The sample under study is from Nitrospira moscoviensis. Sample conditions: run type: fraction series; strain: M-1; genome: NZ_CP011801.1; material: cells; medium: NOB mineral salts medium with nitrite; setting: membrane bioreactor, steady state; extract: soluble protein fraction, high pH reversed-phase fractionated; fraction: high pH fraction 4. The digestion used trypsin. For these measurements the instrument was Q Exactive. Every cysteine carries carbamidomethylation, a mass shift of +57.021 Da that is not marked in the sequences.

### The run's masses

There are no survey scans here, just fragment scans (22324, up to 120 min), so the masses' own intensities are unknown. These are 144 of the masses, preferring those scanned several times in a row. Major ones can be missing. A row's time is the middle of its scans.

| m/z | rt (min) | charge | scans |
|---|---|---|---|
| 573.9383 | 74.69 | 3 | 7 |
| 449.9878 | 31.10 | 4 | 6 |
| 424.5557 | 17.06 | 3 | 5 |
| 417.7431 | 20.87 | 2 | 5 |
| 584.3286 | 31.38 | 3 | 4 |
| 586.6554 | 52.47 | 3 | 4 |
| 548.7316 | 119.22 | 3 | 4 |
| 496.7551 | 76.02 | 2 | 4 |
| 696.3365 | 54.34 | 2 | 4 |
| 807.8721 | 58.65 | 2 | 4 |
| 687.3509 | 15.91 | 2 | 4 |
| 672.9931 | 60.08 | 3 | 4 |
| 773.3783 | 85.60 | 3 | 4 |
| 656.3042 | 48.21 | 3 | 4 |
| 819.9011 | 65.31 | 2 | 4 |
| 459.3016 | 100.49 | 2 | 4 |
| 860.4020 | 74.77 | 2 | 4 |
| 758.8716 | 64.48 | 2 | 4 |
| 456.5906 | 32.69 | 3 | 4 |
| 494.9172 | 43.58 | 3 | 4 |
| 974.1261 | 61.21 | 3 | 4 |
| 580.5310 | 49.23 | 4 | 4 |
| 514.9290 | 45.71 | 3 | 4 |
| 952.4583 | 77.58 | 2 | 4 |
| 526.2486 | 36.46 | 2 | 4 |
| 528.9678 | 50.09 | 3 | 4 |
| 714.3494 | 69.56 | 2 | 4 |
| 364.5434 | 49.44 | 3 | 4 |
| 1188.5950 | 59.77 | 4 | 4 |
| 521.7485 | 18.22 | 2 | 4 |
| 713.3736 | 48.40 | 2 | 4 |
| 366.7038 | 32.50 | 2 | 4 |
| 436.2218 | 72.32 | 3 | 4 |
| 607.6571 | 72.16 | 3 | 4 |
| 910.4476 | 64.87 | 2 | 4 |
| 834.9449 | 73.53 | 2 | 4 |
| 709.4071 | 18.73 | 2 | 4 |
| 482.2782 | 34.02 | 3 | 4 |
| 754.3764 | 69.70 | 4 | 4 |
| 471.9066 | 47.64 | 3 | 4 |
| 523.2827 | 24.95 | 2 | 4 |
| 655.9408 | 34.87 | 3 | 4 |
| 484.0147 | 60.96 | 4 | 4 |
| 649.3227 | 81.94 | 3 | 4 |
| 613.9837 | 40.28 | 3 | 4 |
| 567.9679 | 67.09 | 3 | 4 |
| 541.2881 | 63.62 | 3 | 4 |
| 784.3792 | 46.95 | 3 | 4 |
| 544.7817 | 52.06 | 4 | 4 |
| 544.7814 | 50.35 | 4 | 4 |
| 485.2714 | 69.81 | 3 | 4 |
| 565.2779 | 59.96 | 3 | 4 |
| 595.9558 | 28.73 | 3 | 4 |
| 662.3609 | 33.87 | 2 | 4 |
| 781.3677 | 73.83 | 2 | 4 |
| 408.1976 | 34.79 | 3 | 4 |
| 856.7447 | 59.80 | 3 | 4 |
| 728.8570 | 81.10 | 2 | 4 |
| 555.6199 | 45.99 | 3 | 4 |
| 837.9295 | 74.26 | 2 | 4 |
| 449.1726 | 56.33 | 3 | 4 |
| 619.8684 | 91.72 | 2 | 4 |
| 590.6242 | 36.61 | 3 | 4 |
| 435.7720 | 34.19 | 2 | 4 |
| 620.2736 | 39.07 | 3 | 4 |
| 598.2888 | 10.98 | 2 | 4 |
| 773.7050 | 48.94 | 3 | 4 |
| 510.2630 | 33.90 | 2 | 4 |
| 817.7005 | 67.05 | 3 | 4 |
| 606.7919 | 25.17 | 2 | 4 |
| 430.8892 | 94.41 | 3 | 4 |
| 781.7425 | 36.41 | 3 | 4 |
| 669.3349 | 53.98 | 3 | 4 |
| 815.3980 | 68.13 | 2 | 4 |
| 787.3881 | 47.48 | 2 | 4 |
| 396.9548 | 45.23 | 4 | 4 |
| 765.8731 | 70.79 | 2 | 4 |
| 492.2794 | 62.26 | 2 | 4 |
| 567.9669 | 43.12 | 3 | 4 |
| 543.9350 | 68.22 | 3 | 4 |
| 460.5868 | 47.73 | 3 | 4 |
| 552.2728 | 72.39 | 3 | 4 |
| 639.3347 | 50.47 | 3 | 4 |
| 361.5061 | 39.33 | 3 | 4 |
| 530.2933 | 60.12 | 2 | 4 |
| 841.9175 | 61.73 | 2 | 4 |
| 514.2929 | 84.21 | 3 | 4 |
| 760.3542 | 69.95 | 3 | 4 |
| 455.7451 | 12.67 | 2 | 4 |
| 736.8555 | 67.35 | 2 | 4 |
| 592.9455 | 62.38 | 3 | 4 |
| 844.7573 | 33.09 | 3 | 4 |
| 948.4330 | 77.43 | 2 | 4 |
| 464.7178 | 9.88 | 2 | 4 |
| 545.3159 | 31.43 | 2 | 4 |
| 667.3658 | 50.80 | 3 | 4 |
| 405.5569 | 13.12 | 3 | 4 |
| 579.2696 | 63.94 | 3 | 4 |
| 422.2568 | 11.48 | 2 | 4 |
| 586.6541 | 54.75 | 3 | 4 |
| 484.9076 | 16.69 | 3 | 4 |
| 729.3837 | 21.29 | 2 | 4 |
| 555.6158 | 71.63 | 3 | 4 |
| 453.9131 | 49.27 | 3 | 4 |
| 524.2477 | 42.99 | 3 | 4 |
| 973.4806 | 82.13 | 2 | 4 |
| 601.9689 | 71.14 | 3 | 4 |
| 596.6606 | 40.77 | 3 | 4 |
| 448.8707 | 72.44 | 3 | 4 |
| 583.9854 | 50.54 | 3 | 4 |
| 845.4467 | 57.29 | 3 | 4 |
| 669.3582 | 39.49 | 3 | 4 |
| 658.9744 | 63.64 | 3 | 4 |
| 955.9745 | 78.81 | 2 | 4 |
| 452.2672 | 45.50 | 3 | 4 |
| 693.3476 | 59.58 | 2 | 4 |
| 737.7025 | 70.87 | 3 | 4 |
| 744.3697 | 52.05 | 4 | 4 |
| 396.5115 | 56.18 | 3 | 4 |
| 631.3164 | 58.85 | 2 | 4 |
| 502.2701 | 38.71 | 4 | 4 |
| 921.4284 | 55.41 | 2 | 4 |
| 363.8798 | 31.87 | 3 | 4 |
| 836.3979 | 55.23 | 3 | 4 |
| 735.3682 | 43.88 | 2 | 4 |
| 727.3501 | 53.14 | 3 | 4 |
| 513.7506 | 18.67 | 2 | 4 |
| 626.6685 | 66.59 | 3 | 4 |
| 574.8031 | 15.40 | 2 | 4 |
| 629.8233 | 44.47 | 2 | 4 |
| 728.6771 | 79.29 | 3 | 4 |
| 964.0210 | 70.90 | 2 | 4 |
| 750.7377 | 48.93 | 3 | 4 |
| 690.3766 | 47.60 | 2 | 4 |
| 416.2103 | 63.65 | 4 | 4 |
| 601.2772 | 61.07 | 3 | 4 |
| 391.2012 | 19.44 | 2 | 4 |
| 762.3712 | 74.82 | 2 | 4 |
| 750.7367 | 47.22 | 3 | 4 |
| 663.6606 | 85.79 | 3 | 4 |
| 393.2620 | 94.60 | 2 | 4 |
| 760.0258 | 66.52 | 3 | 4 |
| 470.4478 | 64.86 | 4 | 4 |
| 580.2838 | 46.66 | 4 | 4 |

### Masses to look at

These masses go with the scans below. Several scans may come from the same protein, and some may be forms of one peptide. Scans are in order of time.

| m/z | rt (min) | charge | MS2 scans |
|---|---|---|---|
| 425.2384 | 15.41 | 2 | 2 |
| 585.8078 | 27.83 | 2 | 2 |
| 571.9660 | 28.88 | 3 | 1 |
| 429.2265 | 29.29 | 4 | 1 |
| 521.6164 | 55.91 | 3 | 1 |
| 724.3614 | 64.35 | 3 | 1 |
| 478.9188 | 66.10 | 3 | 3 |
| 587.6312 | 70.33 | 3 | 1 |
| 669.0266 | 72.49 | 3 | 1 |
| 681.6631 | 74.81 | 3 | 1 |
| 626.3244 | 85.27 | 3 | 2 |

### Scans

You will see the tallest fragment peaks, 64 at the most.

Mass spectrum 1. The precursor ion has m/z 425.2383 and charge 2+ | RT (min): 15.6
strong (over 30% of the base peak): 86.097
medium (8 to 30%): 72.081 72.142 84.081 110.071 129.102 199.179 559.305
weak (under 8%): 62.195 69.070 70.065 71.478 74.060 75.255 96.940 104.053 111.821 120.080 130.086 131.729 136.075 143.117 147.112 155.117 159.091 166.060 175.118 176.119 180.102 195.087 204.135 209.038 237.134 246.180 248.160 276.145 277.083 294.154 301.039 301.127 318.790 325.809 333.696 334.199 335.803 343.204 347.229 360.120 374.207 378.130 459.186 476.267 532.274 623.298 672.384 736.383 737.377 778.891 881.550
Candidate: IIM[Oxidation]ETVK (0.99)
Protein: Thiazole synthase (thiG, A0A0K2GH65)
Fragment assignments: imm(V) = 72.081, imm(T) = 74.060, imm(K-NH3) = 84.081, imm(L/I) = 86.097, imm(M) = 104.053, y1-H2O+ = 129.102, y1-NH3+ = 130.086, y1+ = 147.112, a2+ = 199.179, y2+ = 246.180, int. M[Oxidation]E = 277.083, y3+ = 347.229, int. M[Oxidation]ET-H2O = 360.120, b3+ = 374.207, int. M[Oxidation]ET = 378.130, y4+ = 476.267, y5-CH4SO+ = 559.305, y5+ = 623.298, y6-CH4SO+ = 672.384, y6+ = 736.383

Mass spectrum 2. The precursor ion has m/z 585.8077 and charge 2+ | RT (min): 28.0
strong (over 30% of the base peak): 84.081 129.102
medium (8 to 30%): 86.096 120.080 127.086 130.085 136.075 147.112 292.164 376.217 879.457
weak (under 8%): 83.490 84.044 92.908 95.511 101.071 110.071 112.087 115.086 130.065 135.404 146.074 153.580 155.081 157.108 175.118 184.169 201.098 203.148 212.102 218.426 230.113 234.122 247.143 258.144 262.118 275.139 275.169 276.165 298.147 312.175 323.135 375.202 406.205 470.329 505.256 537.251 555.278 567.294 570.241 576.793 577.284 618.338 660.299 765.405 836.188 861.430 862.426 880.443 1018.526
Candidate: YKNFLETQK (0.99)
Protein: Thiazole synthase (thiG, A0A0K2GH65)
Fragment assignments: imm(E-H2O) = 84.044, imm(K-NH3) = 84.081, imm(L/I) = 86.096, imm(Q) = 101.071, imm(F) = 120.080, y1-H2O+ = 129.102, y1-NH3+ = 130.085, imm(Y) = 136.075, y1+ = 147.112, y2-NH3+ = 258.144, b2-NH3+ = 275.139, y2+ = 275.169, b2+ = 292.164, int. NFL = 375.202, y3+ = 376.217, b3+ = 406.205, y4+ = 505.256, p-H2O++ = 576.793, p-NH3++ = 577.284, y5+ = 618.338, y6+ = 765.405, y7-H2O+ = 861.430, y7-NH3+ = 862.426, y7+ = 879.457

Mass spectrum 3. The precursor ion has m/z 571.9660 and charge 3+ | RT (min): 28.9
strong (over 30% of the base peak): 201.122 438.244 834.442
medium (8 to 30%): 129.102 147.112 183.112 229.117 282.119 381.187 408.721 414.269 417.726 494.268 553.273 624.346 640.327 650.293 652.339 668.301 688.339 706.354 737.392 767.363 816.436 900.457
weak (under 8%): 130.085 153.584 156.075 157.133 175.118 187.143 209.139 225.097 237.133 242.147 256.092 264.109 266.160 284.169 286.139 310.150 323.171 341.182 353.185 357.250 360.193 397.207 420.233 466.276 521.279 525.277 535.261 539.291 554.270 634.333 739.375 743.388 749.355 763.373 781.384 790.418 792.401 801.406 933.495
Candidate: LDGTLGSHVPPTTPGHK (0.99)
Protein: Uncharacterized protein (NITMOv2_1109, A0A0K2G9C6)
Fragment assignments: y1-H2O+ = 129.102, y1-NH3+ = 130.085, y1+ = 147.112, a2+ = 201.122, int. HV-CO = 209.139, int. SH = 225.097, b2+ = 229.117, int. HV = 237.133, int. GSH-H2O = 264.109, y2-H2O+ = 266.160, int. GSH = 282.119, y2+ = 284.169, b3+ = 286.139, y7-H2O++ = 360.193, int. GSHV = 381.187, int. PPTT = 397.207, y8-H2O++ = 408.721, y8++ = 417.726, y4-H2O+ = 420.233, y4+ = 438.244, y5-H2O+ = 521.279, y5+ = 539.291, y7+ = 737.392, y15++ = 743.388, b8-H2O+ = 763.373, b8+ = 781.384, y16-NH3++ = 792.401, y8-H2O+ = 816.436, y8+ = 834.442

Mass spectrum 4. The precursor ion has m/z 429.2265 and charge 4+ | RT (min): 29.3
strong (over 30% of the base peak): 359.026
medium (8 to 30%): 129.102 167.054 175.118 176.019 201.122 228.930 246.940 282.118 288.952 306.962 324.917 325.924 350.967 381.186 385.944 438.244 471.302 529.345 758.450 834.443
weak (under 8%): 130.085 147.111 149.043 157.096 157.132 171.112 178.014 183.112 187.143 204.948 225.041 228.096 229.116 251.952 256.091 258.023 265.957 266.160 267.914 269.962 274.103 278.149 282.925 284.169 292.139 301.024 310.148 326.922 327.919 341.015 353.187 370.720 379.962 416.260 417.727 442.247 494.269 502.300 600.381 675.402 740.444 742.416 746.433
Same neutral mass as scan 3, in a different charge state and at about the same time. Recurring here: scan 3's b2+, y1+, y2+, y4+, y8+ and y8++.
Candidate: LDGTLGSHVPPTTPGHK (0.90)
Protein: Uncharacterized protein (NITMOv2_1109, A0A0K2G9C6)
Fragment assignments: y1-H2O+ = 129.102, y1-NH3+ = 130.085, y1+ = 147.111, a2+ = 201.122, b2+ = 229.116, y2-H2O+ = 266.160, y2+ = 284.169, y8++ = 417.727, y4+ = 438.244, y8+ = 834.443

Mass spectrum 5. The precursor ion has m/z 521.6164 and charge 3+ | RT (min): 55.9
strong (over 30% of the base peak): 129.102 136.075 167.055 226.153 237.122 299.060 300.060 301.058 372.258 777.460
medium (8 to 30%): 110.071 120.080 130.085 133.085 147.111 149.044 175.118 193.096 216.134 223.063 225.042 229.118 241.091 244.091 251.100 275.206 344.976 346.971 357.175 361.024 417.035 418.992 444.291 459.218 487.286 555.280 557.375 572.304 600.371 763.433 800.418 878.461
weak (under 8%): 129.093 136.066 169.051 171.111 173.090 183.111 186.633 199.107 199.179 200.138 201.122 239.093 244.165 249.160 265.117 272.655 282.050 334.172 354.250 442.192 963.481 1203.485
Candidate: SKENLLDYLDPKK (0.99)
Protein: Thiazole synthase (thiG, A0A0K2GH65)
Fragment assignments: y1-H2O+ = 129.102, y1-NH3+ = 130.085, imm(Y) = 136.075, y1+ = 147.111, b3++ = 173.090, y3++ = 186.633, b2-NH3+ = 199.107, b2+ = 216.134, y2+ = 275.206, y3-H2O+ = 354.250, int. ENL = 357.175, y3+ = 372.258, b4-NH3+ = 442.192, b4+ = 459.218, y4+ = 487.286, b5-NH3+ = 555.280, b5+ = 572.304, y5+ = 600.371, y6+ = 763.433, b7+ = 800.418, y7+ = 878.461, b8+ = 963.481

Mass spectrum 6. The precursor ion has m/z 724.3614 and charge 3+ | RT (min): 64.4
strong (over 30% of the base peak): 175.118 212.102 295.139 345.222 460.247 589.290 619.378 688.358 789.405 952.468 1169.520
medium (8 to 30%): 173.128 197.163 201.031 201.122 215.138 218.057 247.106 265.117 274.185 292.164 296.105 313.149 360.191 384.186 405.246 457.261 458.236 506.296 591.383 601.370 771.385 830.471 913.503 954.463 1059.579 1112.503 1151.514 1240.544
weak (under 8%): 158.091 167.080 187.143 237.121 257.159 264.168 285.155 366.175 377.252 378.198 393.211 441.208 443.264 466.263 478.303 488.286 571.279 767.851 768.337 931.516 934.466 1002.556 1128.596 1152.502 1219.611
Candidate: KYTILPNTAGCYTVEDAVR (0.99)
Protein: Thiazole synthase (thiG, A0A0K2GH65)
Fragment assignments: y1-NH3+ = 158.091, int. TV-CO = 173.128, y1+ = 175.118, int. TI-CO = 187.143, int. TV = 201.122, int. PN = 212.102, int. TI = 215.138, int. GC = 218.057, int. YT-CO = 237.121, int. YT-H2O = 247.106, y2-NH3+ = 257.159, a2+ = 264.168, int. YT = 265.117, y2+ = 274.185, b2+ = 292.164, int. PNT-H2O = 295.139, int. PNT = 313.149, y3+ = 345.222, int. YTI-H2O = 360.191, int. YTI = 378.198, int. PNTA = 384.186, b3+ = 393.211, int. PNTAG = 441.208, b8-H2O++ = 457.261, y4+ = 460.247, b8++ = 466.263, a4+ = 478.303, b4-H2O+ = 488.286, b4+ = 506.296, y5-H2O+ = 571.279, y5+ = 589.290, a5+ = 591.383, b5-H2O+ = 601.370, b5+ = 619.378, y6+ = 688.358, y14-H2O++ = 767.851, y14-NH3++ = 768.337, y7+ = 789.405, b7+ = 830.471, b8-H2O+ = 913.503, b8+ = 931.516, y8-H2O+ = 934.466, y8+ = 952.468, b9+ = 1002.556, b10+ = 1059.579, y9+ = 1112.503, y10-H2O+ = 1151.514, y10-NH3+ = 1152.502, y10+ = 1169.520, b11+ = 1219.611, y11+ = 1240.544

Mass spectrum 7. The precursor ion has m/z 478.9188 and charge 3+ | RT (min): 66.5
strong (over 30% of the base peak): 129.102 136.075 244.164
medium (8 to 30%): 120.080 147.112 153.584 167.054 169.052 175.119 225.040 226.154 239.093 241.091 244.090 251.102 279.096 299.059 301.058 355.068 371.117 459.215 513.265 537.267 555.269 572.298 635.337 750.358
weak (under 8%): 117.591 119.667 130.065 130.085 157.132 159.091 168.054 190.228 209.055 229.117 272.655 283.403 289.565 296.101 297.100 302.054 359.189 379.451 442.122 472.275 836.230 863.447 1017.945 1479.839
Compared with scan 5, this peptide measures about 128.09 Da lighter. Recurring here: scan 5's b4+, b5+ and y1+. Moved by the same mass: that scan's y3+ to 244.164 (y2+ here), y4+ to 359.189 (y3+ here), y5+ to 472.275 (y4+ here), y6+ to 635.337 (y5+ here), y7+ to 750.358 (y6+ here).
Candidate: SKENLLDYLDPK (0.99)
Protein: Thiazole synthase (thiG, A0A0K2GH65)
Fragment assignments: y1-H2O+ = 129.102, y1-NH3+ = 130.085, imm(Y) = 136.075, y1+ = 147.112, y2-H2O+ = 226.154, y2+ = 244.164, y3+ = 359.189, b4+ = 459.215, y4+ = 472.275, y9-NH3++ = 537.267, b5-NH3+ = 555.269, b5+ = 572.298, y5+ = 635.337, y6+ = 750.358, y7+ = 863.447

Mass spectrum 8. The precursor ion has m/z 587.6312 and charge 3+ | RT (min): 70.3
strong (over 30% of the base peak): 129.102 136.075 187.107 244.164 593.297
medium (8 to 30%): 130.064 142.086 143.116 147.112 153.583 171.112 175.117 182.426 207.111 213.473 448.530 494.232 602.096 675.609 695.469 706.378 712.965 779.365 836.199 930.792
Candidate: LGDHAVADIYIFSDPK (0.90)
Protein: Uncharacterized protein (NITMOv2_1109, A0A0K2G9C6)
Fragment assignments: y1-H2O+ = 129.102, imm(Y) = 136.075, a2+ = 143.116, y1+ = 147.112, b2+ = 171.112, y2+ = 244.164, b5+ = 494.232, b6+ = 593.297, y6+ = 706.378, b8+ = 779.365

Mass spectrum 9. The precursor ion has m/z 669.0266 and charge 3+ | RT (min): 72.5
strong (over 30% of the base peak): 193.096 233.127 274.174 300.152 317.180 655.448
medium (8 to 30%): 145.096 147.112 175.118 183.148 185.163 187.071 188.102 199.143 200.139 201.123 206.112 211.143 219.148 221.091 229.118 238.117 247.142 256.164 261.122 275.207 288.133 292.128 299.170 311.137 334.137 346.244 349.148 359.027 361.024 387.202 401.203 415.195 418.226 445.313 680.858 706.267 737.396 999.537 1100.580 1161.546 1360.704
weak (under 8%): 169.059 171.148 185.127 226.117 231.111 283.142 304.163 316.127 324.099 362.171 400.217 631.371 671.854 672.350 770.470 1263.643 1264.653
Candidate: EGFVVLPYTNDDPIVAKK (0.90)
Protein: Thiazole synthase (thiG, A0A0K2GH65)
Fragment assignments: y1+ = 147.112, b2-H2O+ = 169.059, b2+ = 187.071, y2+ = 275.207, int. GFV = 304.163, b3-H2O+ = 316.127, b3+ = 334.137, y3+ = 346.244, int. PYT = 362.171, b4-H2O+ = 415.195, y4+ = 445.313, y6+ = 655.448, y12-H2O++ = 671.854, y12-NH3++ = 672.350, y12++ = 680.858, int. PYTNDD = 706.267, y13++ = 737.396, y7+ = 770.470, y9+ = 999.537, y10+ = 1100.580, y11+ = 1263.643, y11+ 13C = 1264.653, y12+ = 1360.704

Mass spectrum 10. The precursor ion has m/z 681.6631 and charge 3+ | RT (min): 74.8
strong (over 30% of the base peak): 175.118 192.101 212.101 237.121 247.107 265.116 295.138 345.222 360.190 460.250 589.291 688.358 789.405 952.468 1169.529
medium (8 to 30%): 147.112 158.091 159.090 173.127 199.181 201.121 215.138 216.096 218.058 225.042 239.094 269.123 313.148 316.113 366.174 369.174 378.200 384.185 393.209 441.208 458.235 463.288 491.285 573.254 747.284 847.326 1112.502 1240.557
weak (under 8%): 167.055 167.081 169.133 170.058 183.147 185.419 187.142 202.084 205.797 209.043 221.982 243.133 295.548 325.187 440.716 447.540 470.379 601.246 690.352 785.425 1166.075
Against scan 6, this peptide measures about 128.09 Da lighter. Recurring here: scan 6's y4+, y5+, y6+, y7+, y8+, y9+, y10+ and y11+. Shifted by that mass: that scan's b3+ to 265.116 (b2+ here), b4+ to 378.200 (b3+ here), b5+ to 491.285 (b4+ here).
Candidate: YTILPNTAGCYTVEDAVR (0.99)
Protein: Thiazole synthase (thiG, A0A0K2GH65)
Fragment assignments: y1-NH3+ = 158.091, int. TV-CO = 173.127, y1+ = 175.118, int. TI-CO = 187.142, int. TV = 201.121, int. PN = 212.101, int. TI = 215.138, int. NT = 216.096, int. GC = 218.058, a2+ = 237.121, b2-H2O+ = 247.107, b2+ = 265.116, int. PNT-H2O = 295.138, int. PNT = 313.148, int. EDA = 316.113, int. LPN = 325.187, y3+ = 345.222, b3-H2O+ = 360.190, b3+ = 378.200, int. PNTA = 384.185, int. PNTAG = 441.208, y4+ = 460.250, a4+ = 463.288, b4+ = 491.285, y5+ = 589.291, y6+ = 688.358, y7+ = 789.405, y8+ = 952.468, y9+ = 1112.502, y10+ = 1169.529, y11+ = 1240.557

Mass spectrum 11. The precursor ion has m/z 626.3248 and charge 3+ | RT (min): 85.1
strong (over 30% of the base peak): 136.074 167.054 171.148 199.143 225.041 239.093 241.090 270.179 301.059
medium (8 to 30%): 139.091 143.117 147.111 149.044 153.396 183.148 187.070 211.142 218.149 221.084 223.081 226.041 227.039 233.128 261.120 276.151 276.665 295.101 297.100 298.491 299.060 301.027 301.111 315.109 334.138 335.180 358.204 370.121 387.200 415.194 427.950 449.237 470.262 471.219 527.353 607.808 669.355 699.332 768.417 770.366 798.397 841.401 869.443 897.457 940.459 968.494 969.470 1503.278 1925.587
Relative to scan 9, this peptide measures about 128.11 Da lighter. Recurring here: scan 9's b2+, b3+ and y1+. Shifted by that mass: scan 9's y6+ to 527.353 (y5+ here).
Candidate: EGFVVLPYTNDDPIVAK (0.90)
Protein: Thiazole synthase (thiG, A0A0K2GH65)
Fragment assignments: imm(Y) = 136.074, y1+ = 147.111, b2+ = 187.070, y2+ = 218.149, b3+ = 334.138, b4-H2O+ = 415.194, y5+ = 527.353, y11-H2O++ = 607.808

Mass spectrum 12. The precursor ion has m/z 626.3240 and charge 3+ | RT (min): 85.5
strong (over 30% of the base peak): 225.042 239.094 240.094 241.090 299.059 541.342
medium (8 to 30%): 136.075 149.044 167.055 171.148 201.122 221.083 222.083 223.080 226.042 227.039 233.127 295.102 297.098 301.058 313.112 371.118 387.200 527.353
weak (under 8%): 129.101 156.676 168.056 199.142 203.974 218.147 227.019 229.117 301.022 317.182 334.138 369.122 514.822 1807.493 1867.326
Same precursor as scan 11 and at about the same time. Recurring here: that scan's b3+, y2+ and y5+.
Candidate: EGFVVLPYTNDDPIVAK (0.60)
Protein: Thiazole synthase (thiG, A0A0K2GH65), if the peptide is right
Fragment assignments: y1-H2O+ = 129.101, imm(Y) = 136.075, y2-NH3+ = 201.122, y2+ = 218.147, b3+ = 334.138, y5+ = 527.353

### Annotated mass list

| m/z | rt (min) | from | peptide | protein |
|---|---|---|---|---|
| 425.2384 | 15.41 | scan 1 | IIM[Oxidation]ETVK | thiG |
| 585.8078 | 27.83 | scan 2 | YKNFLETQK | thiG |
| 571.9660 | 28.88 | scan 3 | LDGTLGSHVPPTTPGHK | Uncharacterized protein (A0A0K2G9C6) |
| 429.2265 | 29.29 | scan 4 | LDGTLGSHVPPTTPGHK | Uncharacterized protein (A0A0K2G9C6) |
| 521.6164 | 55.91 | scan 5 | SKENLLDYLDPKK | thiG |
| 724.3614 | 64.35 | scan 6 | KYTILPNTAGCYTVEDAVR | thiG |
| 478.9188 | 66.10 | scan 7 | SKENLLDYLDPK | thiG |
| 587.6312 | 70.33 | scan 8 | LGDHAVADIYIFSDPK | Uncharacterized protein (A0A0K2G9C6) |
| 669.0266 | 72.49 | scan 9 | EGFVVLPYTNDDPIVAKK | thiG |
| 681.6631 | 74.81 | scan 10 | YTILPNTAGCYTVEDAVR | thiG |
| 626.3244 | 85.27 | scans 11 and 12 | EGFVVLPYTNDDPIVAK | thiG |

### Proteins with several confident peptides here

- Scans 1, 2, 5, 6, 7, 9, 10 and 11: 8 peptides of Thiazole synthase (thiG, A0A0K2GH65). These scans cover residues 24-32, 55-85, 127-144 and 174-180 of its 257 residues. Scan 12 may belong here too.
- Scans 3, 4 and 8: 2 peptides of Uncharacterized protein (NITMOv2_1109, A0A0K2G9C6). These scans cover residues 103-135 of its 205 residues.